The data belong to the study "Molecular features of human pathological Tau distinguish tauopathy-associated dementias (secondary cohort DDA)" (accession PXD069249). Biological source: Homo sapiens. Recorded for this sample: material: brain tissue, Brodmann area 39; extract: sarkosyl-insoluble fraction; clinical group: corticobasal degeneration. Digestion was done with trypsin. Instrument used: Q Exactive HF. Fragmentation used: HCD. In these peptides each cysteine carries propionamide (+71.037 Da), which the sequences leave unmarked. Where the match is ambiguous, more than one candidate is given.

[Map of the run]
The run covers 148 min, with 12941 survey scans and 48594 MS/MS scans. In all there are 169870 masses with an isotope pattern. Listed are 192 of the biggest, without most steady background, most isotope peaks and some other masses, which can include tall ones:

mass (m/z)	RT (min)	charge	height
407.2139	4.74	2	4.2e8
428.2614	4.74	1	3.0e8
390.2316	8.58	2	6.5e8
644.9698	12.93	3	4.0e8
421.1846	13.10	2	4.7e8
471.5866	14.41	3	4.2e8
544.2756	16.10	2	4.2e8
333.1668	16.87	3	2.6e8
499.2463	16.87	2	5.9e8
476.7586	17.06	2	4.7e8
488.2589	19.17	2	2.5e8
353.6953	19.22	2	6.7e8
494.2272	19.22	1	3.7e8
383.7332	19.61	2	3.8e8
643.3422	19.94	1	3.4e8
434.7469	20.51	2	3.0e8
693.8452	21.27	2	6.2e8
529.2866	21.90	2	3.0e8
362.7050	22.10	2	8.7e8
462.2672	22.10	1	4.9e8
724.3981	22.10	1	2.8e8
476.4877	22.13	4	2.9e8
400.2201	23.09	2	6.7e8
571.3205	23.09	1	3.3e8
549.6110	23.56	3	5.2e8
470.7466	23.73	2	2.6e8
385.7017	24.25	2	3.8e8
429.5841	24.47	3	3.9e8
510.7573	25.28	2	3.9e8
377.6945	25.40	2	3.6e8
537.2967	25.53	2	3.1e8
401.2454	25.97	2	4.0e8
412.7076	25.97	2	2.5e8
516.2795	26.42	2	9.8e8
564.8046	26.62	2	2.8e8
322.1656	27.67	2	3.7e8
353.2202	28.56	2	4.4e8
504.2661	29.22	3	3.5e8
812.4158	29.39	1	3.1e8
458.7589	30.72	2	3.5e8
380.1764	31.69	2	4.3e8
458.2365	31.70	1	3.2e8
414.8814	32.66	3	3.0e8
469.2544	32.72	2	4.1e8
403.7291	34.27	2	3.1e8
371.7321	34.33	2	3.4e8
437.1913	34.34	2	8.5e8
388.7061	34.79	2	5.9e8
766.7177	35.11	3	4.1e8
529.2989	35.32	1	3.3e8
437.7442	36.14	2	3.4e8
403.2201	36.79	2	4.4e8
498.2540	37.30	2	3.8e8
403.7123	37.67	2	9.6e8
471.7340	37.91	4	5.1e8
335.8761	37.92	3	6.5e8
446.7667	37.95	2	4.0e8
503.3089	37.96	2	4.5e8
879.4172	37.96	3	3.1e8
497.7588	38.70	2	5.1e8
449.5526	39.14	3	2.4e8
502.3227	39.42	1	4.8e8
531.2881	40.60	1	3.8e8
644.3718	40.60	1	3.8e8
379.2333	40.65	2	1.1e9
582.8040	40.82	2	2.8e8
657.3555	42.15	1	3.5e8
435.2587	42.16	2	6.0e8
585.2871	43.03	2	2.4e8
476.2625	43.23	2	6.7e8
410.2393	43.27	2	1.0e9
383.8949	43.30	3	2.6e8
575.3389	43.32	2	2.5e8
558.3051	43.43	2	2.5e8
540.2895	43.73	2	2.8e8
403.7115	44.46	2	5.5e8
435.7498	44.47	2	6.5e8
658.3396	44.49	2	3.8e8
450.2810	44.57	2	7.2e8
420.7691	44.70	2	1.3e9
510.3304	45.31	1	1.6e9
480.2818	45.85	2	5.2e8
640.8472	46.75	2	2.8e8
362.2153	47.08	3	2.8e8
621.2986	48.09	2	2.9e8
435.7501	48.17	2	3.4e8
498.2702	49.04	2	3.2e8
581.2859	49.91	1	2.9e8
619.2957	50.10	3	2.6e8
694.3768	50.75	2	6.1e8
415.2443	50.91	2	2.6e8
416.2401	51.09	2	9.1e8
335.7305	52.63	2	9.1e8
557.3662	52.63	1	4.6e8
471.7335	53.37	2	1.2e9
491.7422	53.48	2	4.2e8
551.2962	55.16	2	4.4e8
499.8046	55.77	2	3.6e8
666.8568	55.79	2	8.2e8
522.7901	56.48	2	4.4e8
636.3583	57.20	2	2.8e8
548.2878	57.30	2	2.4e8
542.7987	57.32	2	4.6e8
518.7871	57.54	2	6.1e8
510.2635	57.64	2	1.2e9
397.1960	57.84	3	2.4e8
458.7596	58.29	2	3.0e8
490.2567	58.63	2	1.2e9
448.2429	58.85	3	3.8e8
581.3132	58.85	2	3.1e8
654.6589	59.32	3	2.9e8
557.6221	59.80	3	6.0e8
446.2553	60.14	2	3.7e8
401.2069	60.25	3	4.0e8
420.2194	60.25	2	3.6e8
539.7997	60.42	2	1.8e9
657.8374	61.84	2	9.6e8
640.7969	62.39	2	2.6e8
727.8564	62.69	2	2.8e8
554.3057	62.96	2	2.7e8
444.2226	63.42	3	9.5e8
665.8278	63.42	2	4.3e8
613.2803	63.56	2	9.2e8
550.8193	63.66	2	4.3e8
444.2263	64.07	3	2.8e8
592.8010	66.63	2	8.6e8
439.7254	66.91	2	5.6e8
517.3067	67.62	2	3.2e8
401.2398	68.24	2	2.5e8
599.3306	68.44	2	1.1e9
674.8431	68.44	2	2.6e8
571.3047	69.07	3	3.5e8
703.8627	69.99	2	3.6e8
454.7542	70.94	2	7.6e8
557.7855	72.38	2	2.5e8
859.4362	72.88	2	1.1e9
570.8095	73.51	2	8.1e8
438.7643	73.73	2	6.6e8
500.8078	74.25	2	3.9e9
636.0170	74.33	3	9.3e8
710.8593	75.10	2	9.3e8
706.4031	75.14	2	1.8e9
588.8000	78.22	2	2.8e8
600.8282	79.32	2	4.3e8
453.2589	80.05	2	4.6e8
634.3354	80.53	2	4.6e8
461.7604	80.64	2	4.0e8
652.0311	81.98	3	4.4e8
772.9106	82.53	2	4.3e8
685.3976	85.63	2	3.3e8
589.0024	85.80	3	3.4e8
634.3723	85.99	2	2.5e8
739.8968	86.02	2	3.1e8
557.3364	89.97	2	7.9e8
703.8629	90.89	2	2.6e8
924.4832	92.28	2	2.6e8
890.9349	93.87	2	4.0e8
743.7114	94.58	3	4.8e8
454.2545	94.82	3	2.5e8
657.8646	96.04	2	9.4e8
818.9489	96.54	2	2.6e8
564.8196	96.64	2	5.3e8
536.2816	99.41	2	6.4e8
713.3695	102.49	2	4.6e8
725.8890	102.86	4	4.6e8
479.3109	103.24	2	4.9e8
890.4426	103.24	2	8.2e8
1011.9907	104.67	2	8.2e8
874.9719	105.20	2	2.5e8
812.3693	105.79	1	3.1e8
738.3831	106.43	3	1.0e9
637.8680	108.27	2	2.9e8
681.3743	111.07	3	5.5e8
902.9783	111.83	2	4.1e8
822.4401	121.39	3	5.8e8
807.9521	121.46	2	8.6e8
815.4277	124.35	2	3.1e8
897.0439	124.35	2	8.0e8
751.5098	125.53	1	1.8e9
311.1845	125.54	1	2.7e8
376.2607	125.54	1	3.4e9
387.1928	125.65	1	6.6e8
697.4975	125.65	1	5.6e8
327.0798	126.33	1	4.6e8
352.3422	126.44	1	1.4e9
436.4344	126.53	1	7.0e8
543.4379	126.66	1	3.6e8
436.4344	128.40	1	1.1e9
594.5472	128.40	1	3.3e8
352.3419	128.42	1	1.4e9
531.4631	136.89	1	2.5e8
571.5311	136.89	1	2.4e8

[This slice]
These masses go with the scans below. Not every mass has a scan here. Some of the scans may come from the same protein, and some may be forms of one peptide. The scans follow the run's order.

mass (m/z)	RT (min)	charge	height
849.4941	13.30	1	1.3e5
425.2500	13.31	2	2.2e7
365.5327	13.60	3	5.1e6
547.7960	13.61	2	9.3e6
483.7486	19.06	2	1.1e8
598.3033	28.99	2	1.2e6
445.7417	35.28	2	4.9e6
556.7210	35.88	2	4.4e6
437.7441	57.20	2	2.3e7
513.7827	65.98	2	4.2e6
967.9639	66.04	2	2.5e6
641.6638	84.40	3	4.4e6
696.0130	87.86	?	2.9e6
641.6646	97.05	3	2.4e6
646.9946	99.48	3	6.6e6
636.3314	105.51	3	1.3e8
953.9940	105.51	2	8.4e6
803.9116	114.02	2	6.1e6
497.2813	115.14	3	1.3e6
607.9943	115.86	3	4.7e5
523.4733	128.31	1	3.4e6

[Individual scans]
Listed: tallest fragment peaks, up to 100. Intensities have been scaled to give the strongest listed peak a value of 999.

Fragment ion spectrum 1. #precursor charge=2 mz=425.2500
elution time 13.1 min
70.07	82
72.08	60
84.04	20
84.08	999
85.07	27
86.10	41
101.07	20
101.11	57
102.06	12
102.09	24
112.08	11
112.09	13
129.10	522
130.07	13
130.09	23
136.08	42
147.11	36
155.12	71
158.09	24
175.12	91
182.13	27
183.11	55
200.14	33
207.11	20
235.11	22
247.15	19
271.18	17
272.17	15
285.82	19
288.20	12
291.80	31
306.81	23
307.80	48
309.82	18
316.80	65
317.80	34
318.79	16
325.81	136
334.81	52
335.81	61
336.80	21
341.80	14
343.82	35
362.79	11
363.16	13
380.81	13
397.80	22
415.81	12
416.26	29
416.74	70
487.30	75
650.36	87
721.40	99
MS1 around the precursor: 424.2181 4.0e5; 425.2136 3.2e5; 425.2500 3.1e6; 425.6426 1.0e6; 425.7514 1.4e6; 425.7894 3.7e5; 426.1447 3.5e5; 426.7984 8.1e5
Assignment: KAYAQIR - 99%
Annotated peaks:
mz,ion
84.04,immonium Q-NH3
84.08,immonium K-NH3
86.10,immonium L/I
101.07,immonium Q
101.11,a_1+
112.09,immonium R-NH3
136.08,immonium Y
158.09,y_1-NH3+
175.12,y_1+
182.13,b_2-H2O+
183.11,b_2-NH3+
200.14,b_2+
271.18,y_2-NH3+
288.20,y_2+
363.16,int(YAQ)
416.26,y_3+
416.74,prec-NH3++
487.30,y_4+
650.36,y_5+
721.40,y_6+

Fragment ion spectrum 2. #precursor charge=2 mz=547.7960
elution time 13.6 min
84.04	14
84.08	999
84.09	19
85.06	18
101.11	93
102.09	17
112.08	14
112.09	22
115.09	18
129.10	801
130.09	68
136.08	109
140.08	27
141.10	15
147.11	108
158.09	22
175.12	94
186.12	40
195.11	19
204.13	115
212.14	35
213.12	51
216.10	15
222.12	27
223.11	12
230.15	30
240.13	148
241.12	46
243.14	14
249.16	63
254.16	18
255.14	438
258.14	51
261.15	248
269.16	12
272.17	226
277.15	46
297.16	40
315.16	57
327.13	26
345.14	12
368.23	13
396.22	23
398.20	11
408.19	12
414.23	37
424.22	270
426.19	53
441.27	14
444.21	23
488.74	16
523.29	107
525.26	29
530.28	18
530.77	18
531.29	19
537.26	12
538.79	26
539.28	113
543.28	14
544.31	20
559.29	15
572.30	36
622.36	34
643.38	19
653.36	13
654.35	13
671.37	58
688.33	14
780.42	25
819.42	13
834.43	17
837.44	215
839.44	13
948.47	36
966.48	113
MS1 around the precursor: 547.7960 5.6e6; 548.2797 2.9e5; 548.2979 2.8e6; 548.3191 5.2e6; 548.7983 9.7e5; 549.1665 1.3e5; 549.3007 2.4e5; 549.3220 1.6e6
Assignment: KEGGTVVYGGK - 99%
Annotated peaks:
mz,ion
84.04,immonium E-H2O
84.08,immonium K-NH3
101.11,a_1+
129.10,y_1-H2O+
130.09,y_1-NH3+
136.08,immonium Y
147.11,y_1+
186.12,y_2-H2O+
204.13,y_2+
216.10,int(GGT)
230.15,a_2+
240.13,b_2-H2O+
241.12,b_2-NH3+
243.14,y_3-H2O+
258.14,b_2+
261.15,y_3+
297.16,b_3-H2O+
315.16,b_3+
345.14,int(EGGT)
424.22,y_4+
523.29,y_5+
538.79,prec-H2O++
539.28,prec-NH3++
544.31,a_6+
572.30,b_6+
622.36,y_6+
643.38,a_7+
653.36,b_7-H2O+
654.35,b_7-NH3+
671.37,b_7+
780.42,y_8+
834.43,b_8+
837.44,y_9+
948.47,b_10+
966.48,y_10+

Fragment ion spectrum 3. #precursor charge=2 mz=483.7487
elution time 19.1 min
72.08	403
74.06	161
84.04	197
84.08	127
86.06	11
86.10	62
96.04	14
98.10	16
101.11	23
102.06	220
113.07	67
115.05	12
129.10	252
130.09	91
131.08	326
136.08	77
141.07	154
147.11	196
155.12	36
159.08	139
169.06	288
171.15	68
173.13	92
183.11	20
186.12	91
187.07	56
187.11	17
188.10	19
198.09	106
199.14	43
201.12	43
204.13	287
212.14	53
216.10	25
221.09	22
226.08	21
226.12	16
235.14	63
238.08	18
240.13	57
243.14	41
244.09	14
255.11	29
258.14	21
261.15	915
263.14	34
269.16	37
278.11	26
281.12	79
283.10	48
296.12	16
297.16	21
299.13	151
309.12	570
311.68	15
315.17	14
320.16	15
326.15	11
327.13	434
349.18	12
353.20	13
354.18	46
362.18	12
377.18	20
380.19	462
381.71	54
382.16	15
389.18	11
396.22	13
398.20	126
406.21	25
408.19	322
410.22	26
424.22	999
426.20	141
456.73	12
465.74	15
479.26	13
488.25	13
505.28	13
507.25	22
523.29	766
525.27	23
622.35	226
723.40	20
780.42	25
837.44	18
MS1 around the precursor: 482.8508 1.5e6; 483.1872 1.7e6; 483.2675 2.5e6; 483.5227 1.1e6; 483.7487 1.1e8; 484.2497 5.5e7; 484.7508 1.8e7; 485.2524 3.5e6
Against scan 2, the neutral mass is about 128.09 Da lighter. The peaks in common include that scan's y_1+, y_2+, y_3+, y_4+, y_5+, y_6+, y_8+ and y_9+. Moved by the same mass: that scan's b_3+ to 187.07 (b_2+ here).
Assignment: EGGTVVYGGK - 99%
Annotated peaks:
mz,ion
72.08,immonium V
74.06,immonium T
84.04,immonium E-H2O
84.08,immonium K-NH3
101.11,immonium K
102.06,a_1+
115.05,int(GG)
129.10,y_1-H2O+
130.09,y_1-NH3+
136.08,immonium Y
147.11,y_1+
159.08,a_2+
169.06,b_2-H2O+
171.15,int(VV-CO)
173.13,int(TV-CO)
183.11,int(TV-H2O)
186.12,y_2-H2O+
187.07,b_2+
187.11,y_2-NH3+
199.14,int(VV)
201.12,int(TV)
204.13,y_2+
216.10,a_3+
221.09,int(YG)
226.08,b_3-H2O+
235.14,int(VY-CO)
240.13,int(GTV-H2O)
243.14,y_3-H2O+
244.09,b_3+
258.14,int(GTV)
261.15,y_3+
263.14,int(VY)
278.11,int(YGG)
311.68,y_6++
315.17,int(GGTV)
320.16,int(VYG)
327.13,b_4-H2O+
353.20,y_7-H2O++
377.18,int(VYGG)
381.71,y_8-H2O++
406.21,y_4-H2O+
410.22,y_9-H2O++
424.22,y_4+
426.20,b_5-H2O+
523.29,y_5+
622.35,y_6+
723.40,y_7+
780.42,y_8+
837.44,y_9+

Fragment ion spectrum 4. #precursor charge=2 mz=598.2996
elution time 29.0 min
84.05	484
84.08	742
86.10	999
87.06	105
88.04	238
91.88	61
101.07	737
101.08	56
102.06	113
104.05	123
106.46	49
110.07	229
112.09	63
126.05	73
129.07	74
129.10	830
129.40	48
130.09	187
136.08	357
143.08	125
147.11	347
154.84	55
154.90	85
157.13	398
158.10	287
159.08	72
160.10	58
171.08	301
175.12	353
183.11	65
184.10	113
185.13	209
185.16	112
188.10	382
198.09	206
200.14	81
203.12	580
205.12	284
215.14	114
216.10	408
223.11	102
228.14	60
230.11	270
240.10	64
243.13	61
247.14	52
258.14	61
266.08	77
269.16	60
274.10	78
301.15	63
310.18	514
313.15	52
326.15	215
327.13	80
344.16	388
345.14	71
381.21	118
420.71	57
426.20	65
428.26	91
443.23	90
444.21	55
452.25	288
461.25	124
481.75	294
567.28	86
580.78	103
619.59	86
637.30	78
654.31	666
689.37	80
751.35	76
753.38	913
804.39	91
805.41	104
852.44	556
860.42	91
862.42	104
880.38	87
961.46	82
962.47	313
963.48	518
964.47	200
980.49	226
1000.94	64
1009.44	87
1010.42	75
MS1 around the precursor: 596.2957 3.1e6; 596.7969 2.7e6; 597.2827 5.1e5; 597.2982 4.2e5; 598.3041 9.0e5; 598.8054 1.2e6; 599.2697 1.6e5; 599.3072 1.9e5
Assignment: NTQVVSDAAYK - 99%
Annotated peaks:
mz,ion
84.05,immonium Q-NH3
84.08,immonium K-NH3
87.06,a_1+
88.04,immonium D
101.07,immonium Q
129.10,y_1-H2O+
130.09,y_1-NH3+
136.08,immonium Y
147.11,y_1+
188.10,a_2+
198.09,b_2-H2O+
216.10,b_2+
274.10,int(SDA)
310.18,y_2+
326.15,b_3-H2O+
327.13,b_3-NH3+
344.16,b_3+
345.14,int(SDAA)
381.21,y_3+
426.20,b_4-NH3+
443.23,b_4+
452.25,y_4+
481.75,y_9-H2O++
567.28,y_5+
654.31,y_6+
753.38,y_7+
852.44,y_8+
963.48,y_9-NH3+
980.49,y_9+

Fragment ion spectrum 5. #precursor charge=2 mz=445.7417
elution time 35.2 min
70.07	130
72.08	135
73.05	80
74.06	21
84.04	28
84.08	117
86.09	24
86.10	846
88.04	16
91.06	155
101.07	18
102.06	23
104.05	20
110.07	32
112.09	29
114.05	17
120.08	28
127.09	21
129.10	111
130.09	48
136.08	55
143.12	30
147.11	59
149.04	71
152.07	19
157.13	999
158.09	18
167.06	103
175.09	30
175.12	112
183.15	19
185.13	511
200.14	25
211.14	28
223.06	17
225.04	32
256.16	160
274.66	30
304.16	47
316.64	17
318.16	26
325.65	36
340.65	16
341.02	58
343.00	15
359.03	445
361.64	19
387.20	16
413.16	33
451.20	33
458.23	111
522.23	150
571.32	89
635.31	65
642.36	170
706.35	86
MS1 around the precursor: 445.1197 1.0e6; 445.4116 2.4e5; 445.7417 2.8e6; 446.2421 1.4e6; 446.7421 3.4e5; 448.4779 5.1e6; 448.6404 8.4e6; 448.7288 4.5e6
Assignment: ALALAM[Oxidation]ER - 99%
Annotated peaks:
mz,ion
84.04,immonium E-H2O
86.10,immonium L/I
102.06,immonium E
104.05,immonium M
112.09,immonium R-NH3
157.13,a_2+
158.09,y_1-NH3+
175.12,y_1+
185.13,b_2+
256.16,b_3+
304.16,y_2+
318.16,y_5++
387.20,y_3-CH4SO+
451.20,y_3+
458.23,y_4-CH4SO+
522.23,y_4+
571.32,y_5-CH4SO+
635.31,y_5+
642.36,y_6-CH4SO+
706.35,y_6+

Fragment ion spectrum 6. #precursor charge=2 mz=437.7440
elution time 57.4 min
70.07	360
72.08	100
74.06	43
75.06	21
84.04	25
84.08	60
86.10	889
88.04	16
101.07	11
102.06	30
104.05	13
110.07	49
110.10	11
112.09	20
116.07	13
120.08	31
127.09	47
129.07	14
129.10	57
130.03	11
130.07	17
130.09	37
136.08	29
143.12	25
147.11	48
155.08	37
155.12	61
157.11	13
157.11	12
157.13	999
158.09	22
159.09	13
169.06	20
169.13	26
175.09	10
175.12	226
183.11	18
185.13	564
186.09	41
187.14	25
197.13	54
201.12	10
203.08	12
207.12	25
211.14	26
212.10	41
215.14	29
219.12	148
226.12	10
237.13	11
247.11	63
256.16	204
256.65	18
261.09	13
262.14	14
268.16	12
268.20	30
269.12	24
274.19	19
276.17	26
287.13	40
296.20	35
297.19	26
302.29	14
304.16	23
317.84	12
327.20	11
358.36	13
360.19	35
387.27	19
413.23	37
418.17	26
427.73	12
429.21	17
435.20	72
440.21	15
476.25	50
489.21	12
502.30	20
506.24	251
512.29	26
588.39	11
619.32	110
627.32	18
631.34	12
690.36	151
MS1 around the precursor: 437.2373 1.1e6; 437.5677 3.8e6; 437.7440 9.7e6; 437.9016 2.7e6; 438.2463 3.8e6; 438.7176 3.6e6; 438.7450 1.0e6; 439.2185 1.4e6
Compared with scan 5, the neutral mass is about 16.00 Da lighter. Recurring here: that scan's b_2+, b_3+, y_1+ and y_2+. Moved by the same mass: scan 5's y_3+ to 435.20, y_4+ to 506.24, y_5+ to 619.32, y_6+ to 690.36.
Assignment: ALALAMER - 99%
Annotated peaks:
mz,ion
84.04,immonium E-H2O
86.10,immonium L/I
102.06,immonium E
104.05,immonium M
112.09,immonium R-NH3
157.11,y_1-H2O+
157.13,a_2+
158.09,y_1-NH3+
175.09,int(AM-CO)
175.12,y_1+
185.13,b_2+
203.08,int(AM)
256.16,b_3+
261.09,int(ME)
287.13,y_2-NH3+
304.16,y_2+
418.17,y_3-NH3+
435.20,y_3+
489.21,y_4-NH3+
506.24,y_4+
619.32,y_5+
690.36,y_6+

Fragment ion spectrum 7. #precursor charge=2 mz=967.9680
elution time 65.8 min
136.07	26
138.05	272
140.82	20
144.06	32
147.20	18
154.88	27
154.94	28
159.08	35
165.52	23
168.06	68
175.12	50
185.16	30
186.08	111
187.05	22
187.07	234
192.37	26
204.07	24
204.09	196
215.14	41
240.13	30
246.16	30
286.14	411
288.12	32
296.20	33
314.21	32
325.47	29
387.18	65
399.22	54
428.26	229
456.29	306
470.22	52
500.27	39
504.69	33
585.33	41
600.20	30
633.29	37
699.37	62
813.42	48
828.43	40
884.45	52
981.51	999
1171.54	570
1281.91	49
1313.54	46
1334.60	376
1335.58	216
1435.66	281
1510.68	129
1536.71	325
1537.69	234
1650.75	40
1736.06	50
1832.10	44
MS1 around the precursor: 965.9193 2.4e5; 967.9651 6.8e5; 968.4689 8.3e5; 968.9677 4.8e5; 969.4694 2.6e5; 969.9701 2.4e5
Assignment: GEVITTYCP[Oxidation]ANNEPIAR - 70%
Annotated peaks:
mz,ion
136.07,immonium Y
159.08,a_2+
175.12,y_1+
187.07,b_2+
215.14,int(IT)
246.16,y_2+
286.14,b_3+
296.20,int(VIT-H2O)
314.21,int(VIT)
399.22,b_4+
456.29,y_4+
500.27,b_5+
585.33,y_5+
699.37,y_6+
813.42,y_7+
884.45,y_8+
1171.54,y_10+
1334.60,y_11+
1435.66,y_12+
1536.71,y_13+

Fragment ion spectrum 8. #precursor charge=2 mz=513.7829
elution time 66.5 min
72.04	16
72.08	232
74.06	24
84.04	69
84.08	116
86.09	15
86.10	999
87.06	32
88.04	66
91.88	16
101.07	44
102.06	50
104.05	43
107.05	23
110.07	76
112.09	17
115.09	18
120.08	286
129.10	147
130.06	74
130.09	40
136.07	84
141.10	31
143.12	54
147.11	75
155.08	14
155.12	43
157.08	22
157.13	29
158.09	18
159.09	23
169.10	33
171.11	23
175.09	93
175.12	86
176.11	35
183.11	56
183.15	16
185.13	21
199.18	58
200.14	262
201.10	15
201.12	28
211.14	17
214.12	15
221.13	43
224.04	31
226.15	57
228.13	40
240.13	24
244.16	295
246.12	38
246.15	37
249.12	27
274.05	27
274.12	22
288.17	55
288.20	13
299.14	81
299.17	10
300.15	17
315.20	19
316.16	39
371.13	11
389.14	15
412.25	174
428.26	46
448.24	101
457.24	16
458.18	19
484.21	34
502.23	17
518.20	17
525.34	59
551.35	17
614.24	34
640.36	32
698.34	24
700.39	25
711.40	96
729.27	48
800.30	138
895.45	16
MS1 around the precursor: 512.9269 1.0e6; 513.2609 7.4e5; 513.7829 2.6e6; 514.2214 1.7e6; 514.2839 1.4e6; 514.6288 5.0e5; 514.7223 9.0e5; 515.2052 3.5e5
Assignment: IW[Oxidation]ADIPAPK - 90%
Annotated peaks:
mz,ion
84.08,immonium K-NH3
86.10,immonium L/I
88.04,immonium D
129.10,y_1-H2O+
130.09,y_1-NH3+
147.11,y_1+
159.09,immonium W
226.15,y_2-H2O+
244.16,y_2+
288.17,a_2+
300.15,int(ADI)
315.20,y_3+
316.16,b_2+
389.14,int(W[Oxidation]AD)
412.25,y_4+
448.24,y_8-H2O++
457.24,y_8++
484.21,b_4-H2O+
502.23,b_4+
525.34,y_5+
640.36,y_6+
711.40,y_7+
895.45,y_8-H2O+

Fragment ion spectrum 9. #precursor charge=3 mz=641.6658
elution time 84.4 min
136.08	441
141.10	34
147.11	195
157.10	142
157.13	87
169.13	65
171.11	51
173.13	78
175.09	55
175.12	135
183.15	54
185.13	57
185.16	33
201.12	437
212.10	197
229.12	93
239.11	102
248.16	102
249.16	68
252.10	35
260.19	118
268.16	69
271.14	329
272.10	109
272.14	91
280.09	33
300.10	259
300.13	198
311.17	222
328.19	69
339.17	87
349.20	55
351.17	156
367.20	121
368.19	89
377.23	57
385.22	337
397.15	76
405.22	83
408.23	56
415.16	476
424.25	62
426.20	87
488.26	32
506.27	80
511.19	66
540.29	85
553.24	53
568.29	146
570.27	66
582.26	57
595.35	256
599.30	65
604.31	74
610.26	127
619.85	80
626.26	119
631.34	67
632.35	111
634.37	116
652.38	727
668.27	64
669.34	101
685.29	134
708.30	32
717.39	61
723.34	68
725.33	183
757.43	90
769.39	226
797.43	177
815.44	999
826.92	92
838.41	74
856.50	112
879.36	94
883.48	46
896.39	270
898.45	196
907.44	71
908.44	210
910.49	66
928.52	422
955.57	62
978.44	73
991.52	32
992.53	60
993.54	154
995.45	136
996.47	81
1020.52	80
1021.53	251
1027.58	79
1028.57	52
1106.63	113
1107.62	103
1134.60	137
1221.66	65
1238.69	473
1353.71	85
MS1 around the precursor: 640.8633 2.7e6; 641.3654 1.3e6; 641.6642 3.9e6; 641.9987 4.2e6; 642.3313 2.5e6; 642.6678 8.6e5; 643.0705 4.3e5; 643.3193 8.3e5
Assignment: VGNPW[Oxidation]DPNVLYGPLHTK - 65% or VGNP[Oxidation]WDPNVLYGPLHTK - 10%
Annotated peaks, assuming the first:
mz,ion
136.08,immonium Y
147.11,y_1+
157.10,b_2+
212.10,int(NP)
239.11,int(HT)
248.16,y_2+
268.16,int(GPL)
271.14,b_3+
272.14,int(PW[Oxidation]-CO)
300.13,int(PW[Oxidation])
311.17,int(PNV)
351.17,b_4-NH3+
367.20,y_3-H2O+
368.19,b_4+
385.22,y_3+
405.22,int(GPLH)
415.16,int(PW[Oxidation]D)
424.25,int(PNVL)
426.20,int(DPNV)
553.24,b_5-NH3+
570.27,b_5+
595.35,y_5+
619.85,y_11++
626.26,int(PW[Oxidation]DPN)
634.37,y_6-H2O+
652.38,y_6+
668.27,b_6-NH3+
685.29,b_6+
725.33,int(PW[Oxidation]DPNV)
769.39,y_13-H2O++
797.43,y_7-H2O+
815.44,y_7+
826.92,y_14++
838.41,b_15++
879.36,b_8-NH3+
896.39,b_8+
928.52,y_8+
978.44,b_9-NH3+
995.45,b_9+
1027.58,y_9+
1221.66,y_11-NH3+
1238.69,y_11+
1353.71,y_12+

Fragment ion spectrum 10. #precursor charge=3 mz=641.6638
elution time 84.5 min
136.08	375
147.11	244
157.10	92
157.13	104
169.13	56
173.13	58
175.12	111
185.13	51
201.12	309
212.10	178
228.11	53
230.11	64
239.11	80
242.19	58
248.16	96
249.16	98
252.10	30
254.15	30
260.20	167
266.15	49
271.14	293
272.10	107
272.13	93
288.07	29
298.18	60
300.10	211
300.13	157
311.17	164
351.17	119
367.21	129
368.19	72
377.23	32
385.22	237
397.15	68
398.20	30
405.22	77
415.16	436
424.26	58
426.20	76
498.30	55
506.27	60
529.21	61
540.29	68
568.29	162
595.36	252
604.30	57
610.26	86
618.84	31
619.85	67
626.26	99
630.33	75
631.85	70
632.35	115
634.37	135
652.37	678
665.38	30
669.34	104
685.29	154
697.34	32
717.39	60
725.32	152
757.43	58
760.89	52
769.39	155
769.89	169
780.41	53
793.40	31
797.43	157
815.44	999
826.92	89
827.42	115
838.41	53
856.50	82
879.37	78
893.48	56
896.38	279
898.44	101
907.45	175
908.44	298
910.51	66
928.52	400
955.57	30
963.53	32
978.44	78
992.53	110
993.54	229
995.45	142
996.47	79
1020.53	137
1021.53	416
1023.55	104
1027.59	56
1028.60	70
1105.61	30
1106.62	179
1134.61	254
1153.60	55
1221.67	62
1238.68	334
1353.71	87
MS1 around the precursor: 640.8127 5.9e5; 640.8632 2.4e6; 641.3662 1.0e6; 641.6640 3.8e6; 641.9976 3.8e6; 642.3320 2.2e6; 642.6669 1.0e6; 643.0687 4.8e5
Assignment: VGNPW[Oxidation]DPNVLYGPLHTK - 65% or VGNP[Oxidation]WDPNVLYGPLHTK - 5%
Annotated peaks, assuming the first:
mz,ion
136.08,immonium Y
147.11,y_1+
157.10,b_2+
212.10,int(NP)
239.11,int(HT)
248.16,y_2+
271.14,b_3+
298.18,y_5++
300.13,int(PW[Oxidation])
311.17,int(PNV)
351.17,b_4-NH3+
367.21,y_3-H2O+
368.19,b_4+
385.22,y_3+
405.22,int(GPLH)
415.16,int(PW[Oxidation]D)
424.26,int(PNVL)
498.30,y_4+
595.36,y_5+
619.85,y_11++
626.26,int(PW[Oxidation]DPN)
634.37,y_6-H2O+
652.37,y_6+
685.29,b_6+
725.32,int(PW[Oxidation]DPNV)
769.39,y_13-H2O++
769.89,y_13-NH3++
797.43,y_7-H2O+
815.44,y_7+
826.92,y_14++
827.42,y_14++ isotope
838.41,b_15++
879.37,b_8-NH3+
896.38,b_8+
910.51,y_8-H2O+
928.52,y_8+
978.44,b_9-NH3+
995.45,b_9+
1027.59,y_9+
1028.60,y_9+ isotope
1221.67,y_11-NH3+
1238.68,y_11+
1353.71,y_12+

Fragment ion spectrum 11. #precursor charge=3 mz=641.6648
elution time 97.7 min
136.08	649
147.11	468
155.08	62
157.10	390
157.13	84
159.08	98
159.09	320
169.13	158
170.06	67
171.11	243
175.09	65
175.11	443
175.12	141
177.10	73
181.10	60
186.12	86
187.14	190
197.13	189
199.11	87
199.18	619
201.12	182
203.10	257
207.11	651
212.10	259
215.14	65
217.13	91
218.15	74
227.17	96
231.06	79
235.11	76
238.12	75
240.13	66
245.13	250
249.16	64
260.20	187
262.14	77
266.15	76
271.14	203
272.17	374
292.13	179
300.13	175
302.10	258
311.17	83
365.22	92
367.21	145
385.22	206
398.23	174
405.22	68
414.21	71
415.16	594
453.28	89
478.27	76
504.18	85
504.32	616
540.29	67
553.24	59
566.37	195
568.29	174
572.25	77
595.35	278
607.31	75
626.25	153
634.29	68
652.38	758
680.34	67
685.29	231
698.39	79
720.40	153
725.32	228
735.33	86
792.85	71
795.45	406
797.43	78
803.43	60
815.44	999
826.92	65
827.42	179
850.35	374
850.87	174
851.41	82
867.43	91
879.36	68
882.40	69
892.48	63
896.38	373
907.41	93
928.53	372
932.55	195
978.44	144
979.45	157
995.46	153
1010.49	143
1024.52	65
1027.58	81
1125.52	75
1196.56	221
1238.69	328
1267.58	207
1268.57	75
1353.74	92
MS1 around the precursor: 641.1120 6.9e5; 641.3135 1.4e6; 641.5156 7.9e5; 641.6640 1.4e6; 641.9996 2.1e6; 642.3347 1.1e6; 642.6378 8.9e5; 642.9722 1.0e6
Assignment: VGNPW[Oxidation]DPNVLYGPLHTK - 55% or VGNP[Oxidation]WDPNVLYGPLHTK - 15%
Annotated peaks, assuming the first:
mz,ion
136.08,immonium Y
147.11,y_1+
157.10,b_2+
159.09,immonium W
271.14,b_3+
311.17,int(PNV)
367.21,y_3-H2O+
385.22,y_3+
405.22,int(GPLH)
415.16,int(PW[Oxidation]D)
553.24,b_5-NH3+
595.35,y_5+
626.25,int(PW[Oxidation]DPN)
652.38,y_6+
685.29,b_6+
725.32,int(PW[Oxidation]DPNV)
797.43,y_7-H2O+
815.44,y_7+
826.92,y_14++
879.36,b_8-NH3+
896.38,b_8+
928.53,y_8+
995.46,b_9+
1027.58,y_9+
1238.69,y_11+

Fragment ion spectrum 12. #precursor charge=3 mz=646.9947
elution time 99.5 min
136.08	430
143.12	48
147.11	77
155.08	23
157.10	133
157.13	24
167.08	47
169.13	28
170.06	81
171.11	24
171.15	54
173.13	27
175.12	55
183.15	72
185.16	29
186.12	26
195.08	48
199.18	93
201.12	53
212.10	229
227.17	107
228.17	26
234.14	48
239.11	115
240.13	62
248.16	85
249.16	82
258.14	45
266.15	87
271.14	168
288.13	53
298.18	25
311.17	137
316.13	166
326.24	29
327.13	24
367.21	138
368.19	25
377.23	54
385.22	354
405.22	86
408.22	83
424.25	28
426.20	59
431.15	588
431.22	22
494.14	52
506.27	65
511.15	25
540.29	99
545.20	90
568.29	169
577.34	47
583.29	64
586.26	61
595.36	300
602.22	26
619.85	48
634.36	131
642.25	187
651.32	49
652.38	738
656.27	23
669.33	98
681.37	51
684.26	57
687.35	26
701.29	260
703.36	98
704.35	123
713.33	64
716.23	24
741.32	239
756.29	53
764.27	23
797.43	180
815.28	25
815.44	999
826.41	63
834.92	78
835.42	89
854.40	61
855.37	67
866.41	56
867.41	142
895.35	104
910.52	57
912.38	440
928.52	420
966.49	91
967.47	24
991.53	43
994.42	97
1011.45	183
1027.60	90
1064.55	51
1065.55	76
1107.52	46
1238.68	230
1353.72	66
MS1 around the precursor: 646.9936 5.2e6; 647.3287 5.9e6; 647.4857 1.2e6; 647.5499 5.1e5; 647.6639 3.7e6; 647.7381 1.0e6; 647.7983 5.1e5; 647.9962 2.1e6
Assignment: VGNPW[Dioxidation]DPNVLYGPLHTK - 90%
Annotated peaks:
mz,ion
136.08,immonium Y
147.11,y_1+
155.08,int(GP)
157.10,b_2+
212.10,int(NP)
239.11,int(HT)
248.16,y_2+
271.14,b_3+
288.13,int(PW[Dioxidation]-CO)
298.18,y_5++
311.17,int(PNV)
316.13,int(PW[Dioxidation])
327.13,int(DPN)
367.21,y_3-H2O+
368.19,b_4+
385.22,y_3+
405.22,int(GPLH)
408.22,y_7++
424.25,int(PNVL)
426.20,int(DPNV)
431.15,int(PW[Dioxidation]D)
545.20,int(NPW[Dioxidation]D)
577.34,y_5-H2O+
586.26,b_5+
595.36,y_5+
619.85,y_11++
634.36,y_6-H2O+
642.25,int(PW[Dioxidation]DPN)
652.38,y_6+
684.26,b_6-NH3+
701.29,b_6+
741.32,int(PW[Dioxidation]DPNV)
797.43,y_7-H2O+
815.44,y_7+
826.41,y_14-NH3++
834.92,y_14++
835.42,y_14++ isotope
895.35,b_8-NH3+
910.52,y_8-H2O+
912.38,b_8+
928.52,y_8+
994.42,b_9-NH3+
1011.45,b_9+
1027.60,y_9+
1107.52,b_10-NH3+
1238.68,y_11+
1353.72,y_12+

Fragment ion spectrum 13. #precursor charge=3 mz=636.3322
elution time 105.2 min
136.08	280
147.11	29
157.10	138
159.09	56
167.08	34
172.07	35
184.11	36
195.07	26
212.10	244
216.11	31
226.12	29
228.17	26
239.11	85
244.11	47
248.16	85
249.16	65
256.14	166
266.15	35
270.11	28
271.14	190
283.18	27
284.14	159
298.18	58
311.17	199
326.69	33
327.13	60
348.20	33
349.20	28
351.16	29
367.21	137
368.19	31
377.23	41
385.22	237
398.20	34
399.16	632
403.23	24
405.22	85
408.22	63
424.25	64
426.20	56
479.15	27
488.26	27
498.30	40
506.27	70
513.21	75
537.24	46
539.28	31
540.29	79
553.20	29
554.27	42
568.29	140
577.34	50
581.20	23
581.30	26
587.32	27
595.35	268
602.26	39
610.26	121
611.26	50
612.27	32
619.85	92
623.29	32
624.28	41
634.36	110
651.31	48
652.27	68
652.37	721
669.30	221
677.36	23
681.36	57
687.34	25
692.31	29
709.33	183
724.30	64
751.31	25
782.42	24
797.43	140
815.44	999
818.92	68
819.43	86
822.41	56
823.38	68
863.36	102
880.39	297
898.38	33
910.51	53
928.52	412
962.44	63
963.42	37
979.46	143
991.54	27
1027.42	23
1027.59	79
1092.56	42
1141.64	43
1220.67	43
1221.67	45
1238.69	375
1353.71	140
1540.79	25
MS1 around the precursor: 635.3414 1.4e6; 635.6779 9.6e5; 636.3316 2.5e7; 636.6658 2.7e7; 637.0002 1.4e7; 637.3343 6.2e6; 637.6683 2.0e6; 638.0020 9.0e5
Relative to scan 12, the neutral mass is about 31.99 Da lighter. The peaks in common include scan 12's y_6+, y_7+, y_7++, y_8+, y_9+, y_11+, y_11++ and y_12+. Moved by the same mass, divided by the ion's charge: scan 12's b_5+ to 554.27, b_6+ to 669.30, b_8+ to 880.39, b_9+ to 979.46, y_14++ to 818.92.
Assignment: VGNPWDPNVLYGPLHTK - 99%
Annotated peaks:
mz,ion
136.08,immonium Y
147.11,y_1+
157.10,b_2+
159.09,immonium W
172.07,int(GN)
184.11,y_3-H2O++
212.10,int(NP)
239.11,int(HT)
248.16,y_2+
256.14,int(PW-CO)
271.14,b_3+
284.14,int(PW)
298.18,y_5++
311.17,int(PNV)
326.69,y_6++
327.13,int(DPN)
348.20,int(PLH)
351.16,b_4-NH3+
367.21,y_3-H2O+
368.19,b_4+
385.22,y_3+
399.16,int(PWD)
405.22,int(GPLH)
408.22,y_7++
424.25,int(PNVL)
426.20,int(DPNV)
498.30,y_4+
513.21,int(NPWD)
537.24,b_5-NH3+
554.27,b_5+
577.34,y_5-H2O+
587.32,int(PNVLY)
595.35,y_5+
610.26,int(PWDPN)
619.85,y_11++
634.36,y_6-H2O+
652.27,b_6-NH3+
652.37,y_6+
669.30,b_6+
677.36,y_12++
709.33,int(PWDPNV)
797.43,y_7-H2O+
815.44,y_7+
818.92,y_14++
819.43,y_14++ isotope
863.36,b_8-NH3+
880.39,b_8+
910.51,y_8-H2O+
928.52,y_8+
962.44,b_9-NH3+
979.46,b_9+
1027.59,y_9+
1141.64,y_10+
1220.67,y_11-H2O+
1221.67,y_11-NH3+
1238.69,y_11+
1353.71,y_12+

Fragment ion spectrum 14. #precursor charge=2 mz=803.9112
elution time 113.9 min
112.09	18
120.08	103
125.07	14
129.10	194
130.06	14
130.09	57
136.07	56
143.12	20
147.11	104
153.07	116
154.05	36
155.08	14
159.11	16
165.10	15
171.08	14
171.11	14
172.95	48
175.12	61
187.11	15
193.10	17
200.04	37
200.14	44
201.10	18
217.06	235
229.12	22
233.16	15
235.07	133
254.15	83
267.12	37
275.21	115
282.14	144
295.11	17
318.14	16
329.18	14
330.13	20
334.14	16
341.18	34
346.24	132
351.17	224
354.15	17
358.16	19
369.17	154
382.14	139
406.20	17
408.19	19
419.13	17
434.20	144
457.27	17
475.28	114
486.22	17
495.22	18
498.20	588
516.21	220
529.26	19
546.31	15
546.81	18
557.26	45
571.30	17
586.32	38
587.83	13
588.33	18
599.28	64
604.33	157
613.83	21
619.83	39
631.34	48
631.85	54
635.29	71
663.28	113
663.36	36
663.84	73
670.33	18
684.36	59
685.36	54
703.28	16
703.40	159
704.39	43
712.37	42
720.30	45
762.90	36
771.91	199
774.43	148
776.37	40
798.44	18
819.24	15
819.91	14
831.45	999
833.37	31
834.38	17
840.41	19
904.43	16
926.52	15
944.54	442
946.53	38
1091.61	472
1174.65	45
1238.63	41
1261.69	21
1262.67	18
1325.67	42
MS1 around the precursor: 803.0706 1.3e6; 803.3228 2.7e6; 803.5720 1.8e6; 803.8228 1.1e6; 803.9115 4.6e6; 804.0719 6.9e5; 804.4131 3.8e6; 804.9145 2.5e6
Assignment: [Gln->pyro-Glu]-QAVSM[Oxidation]FLGAVEEAKK - 99%
Annotated peaks:
mz,ion
120.08,immonium F
129.10,y_1-H2O+
130.09,y_1-NH3+
143.12,int(AV-CO)
147.11,y_1+
155.08,a_2+
159.11,int(VS-CO)
171.11,int(AV)
187.11,int(VS)
200.14,int(AK)
217.06,int(SM[Oxidation]-H2O)
229.12,int(VE)
235.07,int(SM[Oxidation])
254.15,a_3+
267.12,int(M[Oxidation]F-CO)
275.21,y_2+
282.14,b_3+
295.11,int(M[Oxidation]F)
329.18,int(EAK)
330.13,int(EEA)
334.14,int(VSM[Oxidation])
341.18,a_4+
346.24,y_3+
351.17,b_4-H2O+
358.16,int(VEE)
369.17,b_4+
382.14,int(SM[Oxidation]F)
408.19,int(M[Oxidation]FL)
457.27,y_4-H2O+
475.28,y_4+
495.22,int(SM[Oxidation]FL)
498.20,b_5-H2O+
516.21,b_5+
546.31,y_10++
546.81,y_10++ isotope
586.32,y_5-H2O+
587.83,y_11-CH4SO++
588.33,y_11-CH4SO++ isotope
599.28,b_6-CH4SO+
604.33,y_5+
619.83,y_11++
663.28,b_6+
703.40,y_6+
712.37,b_7-CH4SO+
771.91,prec-CH4SO++
774.43,y_7+
776.37,b_7+
831.45,y_8+
904.43,b_9+
926.52,y_9-H2O+
944.54,y_9+
1091.61,y_10+
1174.65,y_11-CH4SO+
1325.67,y_12+

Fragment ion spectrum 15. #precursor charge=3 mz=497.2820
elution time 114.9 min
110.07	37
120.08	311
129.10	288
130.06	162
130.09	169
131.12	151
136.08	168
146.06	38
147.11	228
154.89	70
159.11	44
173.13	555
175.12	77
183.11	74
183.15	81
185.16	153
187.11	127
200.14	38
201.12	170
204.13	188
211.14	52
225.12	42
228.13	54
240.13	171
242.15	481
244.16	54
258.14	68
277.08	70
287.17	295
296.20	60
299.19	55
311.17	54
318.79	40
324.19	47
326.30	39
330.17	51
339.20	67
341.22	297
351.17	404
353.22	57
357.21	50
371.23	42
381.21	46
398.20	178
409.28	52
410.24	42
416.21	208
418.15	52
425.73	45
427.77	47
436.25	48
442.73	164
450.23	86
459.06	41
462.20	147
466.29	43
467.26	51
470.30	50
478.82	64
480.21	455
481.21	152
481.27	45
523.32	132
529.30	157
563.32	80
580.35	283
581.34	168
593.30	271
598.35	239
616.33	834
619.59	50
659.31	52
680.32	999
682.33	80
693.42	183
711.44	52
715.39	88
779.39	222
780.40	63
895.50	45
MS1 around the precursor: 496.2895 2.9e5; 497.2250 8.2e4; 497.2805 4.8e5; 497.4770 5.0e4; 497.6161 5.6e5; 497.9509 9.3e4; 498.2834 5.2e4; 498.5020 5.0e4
Assignment: IQVLGSLVSLEM[Oxidation]GK - 99%
Annotated peaks:
mz,ion
129.10,y_1-H2O+
130.09,y_1-NH3+
147.11,y_1+
173.13,int(SL-CO)
183.11,int(SL-H2O)
187.11,y_2-NH3+
200.14,int(QV-CO)
201.12,int(SL)
204.13,y_2+
225.12,b_2-NH3+
228.13,int(QV)
240.13,int(LGS-H2O)
242.15,b_2+
258.14,int(LGS)
277.08,int(EM[Oxidation])
287.17,y_3-CH4SO+
324.19,b_3-NH3+
330.17,int(SLE)
341.22,b_3+
351.17,y_3+
357.21,int(VLGS)
371.23,int(LGSL)
416.21,y_4-CH4SO+
462.20,y_4-H2O+
480.21,y_4+
529.30,y_5-CH4SO+
580.35,b_6-H2O+
593.30,y_5+
598.35,b_6+
616.33,y_12-NH3++
680.32,y_6+
693.42,b_7-H2O+
711.44,b_7+
715.39,y_7-CH4SO+
779.39,y_7+

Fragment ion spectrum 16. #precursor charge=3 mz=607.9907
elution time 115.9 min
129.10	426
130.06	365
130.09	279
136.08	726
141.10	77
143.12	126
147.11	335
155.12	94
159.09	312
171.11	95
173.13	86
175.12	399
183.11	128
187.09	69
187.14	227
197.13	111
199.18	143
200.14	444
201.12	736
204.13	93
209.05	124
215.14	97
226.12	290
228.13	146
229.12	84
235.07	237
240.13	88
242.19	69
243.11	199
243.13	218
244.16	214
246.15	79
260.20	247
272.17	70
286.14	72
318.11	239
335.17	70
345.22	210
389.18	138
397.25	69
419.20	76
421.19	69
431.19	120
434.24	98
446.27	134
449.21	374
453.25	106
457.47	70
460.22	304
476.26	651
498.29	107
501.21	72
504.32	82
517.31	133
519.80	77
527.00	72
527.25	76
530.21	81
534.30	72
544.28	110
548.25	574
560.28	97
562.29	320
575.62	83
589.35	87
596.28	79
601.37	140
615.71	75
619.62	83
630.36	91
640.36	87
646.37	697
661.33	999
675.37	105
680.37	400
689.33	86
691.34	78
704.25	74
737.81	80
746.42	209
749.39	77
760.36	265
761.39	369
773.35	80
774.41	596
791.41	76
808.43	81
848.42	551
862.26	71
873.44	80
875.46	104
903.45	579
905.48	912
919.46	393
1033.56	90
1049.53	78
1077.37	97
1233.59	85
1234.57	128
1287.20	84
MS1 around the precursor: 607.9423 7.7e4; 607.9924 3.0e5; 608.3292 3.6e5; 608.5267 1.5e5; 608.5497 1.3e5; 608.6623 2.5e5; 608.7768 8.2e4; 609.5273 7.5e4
Assignment: M[Oxidation]STLLINQPQYAWLK - 99%
Annotated peaks:
mz,ion
129.10,y_1-H2O+
130.09,y_1-NH3+
136.08,immonium Y
147.11,y_1+
159.09,immonium W
235.07,b_2+
242.19,y_2-H2O+
260.20,y_2+
318.11,b_3-H2O+
389.18,int(PQY)
421.19,int(YAW)
431.19,b_4-H2O+
446.27,y_3+
449.21,b_4+
453.25,y_7++
460.22,int(PQYA)
498.29,b_5-CH4SO+
517.31,y_4+
544.28,b_5-H2O+
562.29,b_5+
675.37,b_6+
680.37,y_5+
791.41,y_6-NH3+
808.43,y_6+
905.48,y_7+
1033.56,y_8+

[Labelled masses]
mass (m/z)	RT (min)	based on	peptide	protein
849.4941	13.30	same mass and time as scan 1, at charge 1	KAYAQIR	ALDH7A1
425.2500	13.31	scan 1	KAYAQIR	ALDH7A1
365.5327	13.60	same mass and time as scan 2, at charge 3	KEGGTVVYGGK	ALDH7A1
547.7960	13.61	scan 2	KEGGTVVYGGK	ALDH7A1
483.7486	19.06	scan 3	EGGTVVYGGK	ALDH7A1
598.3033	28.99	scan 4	NTQVVSDAAYK	NEBL (or a close relative)
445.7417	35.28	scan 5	ALALAM[Oxidation]ER	PSMB6
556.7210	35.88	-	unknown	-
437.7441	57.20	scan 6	ALALAMER	PSMB6
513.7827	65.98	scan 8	IW[Oxidation]ADIPAPK	ALDH7A1
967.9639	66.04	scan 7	GEVITTYCP[Oxidation]ANNEPIAR (uncertain)	ALDH7A1, if the peptide is right
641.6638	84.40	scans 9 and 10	VGNPW[Oxidation]DPNVLYGPLHTK (uncertain)	ALDH7A1, if the peptide is right
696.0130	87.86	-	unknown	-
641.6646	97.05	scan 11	VGNPW[Oxidation]DPNVLYGPLHTK (uncertain)	ALDH7A1, if the peptide is right
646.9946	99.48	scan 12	VGNPW[Dioxidation]DPNVLYGPLHTK	ALDH7A1
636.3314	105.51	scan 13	VGNPWDPNVLYGPLHTK	ALDH7A1
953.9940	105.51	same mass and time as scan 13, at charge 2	VGNPWDPNVLYGPLHTK	ALDH7A1
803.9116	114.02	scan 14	[Gln->pyro-Glu]-QAVSM[Oxidation]FLGAVEEAKK	ALDH7A1
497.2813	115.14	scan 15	IQVLGSLVSLEM[Oxidation]GK	ALDH7A1
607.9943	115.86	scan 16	M[Oxidation]STLLINQPQYAWLK	ALDH7A1
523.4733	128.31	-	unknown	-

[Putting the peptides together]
- Scans 1, 2, 3, 8, 12, 13, 14, 15 and 16: 8 peptides of Alpha-aminoadipic semialdehyde dehydrogenase (ALDH7A1, P49419). These scans cover residues 29-43, 101-109, 125-138 and 352-400 of its 539 residues. Scans 7, 9, 10 and 11 may belong here too.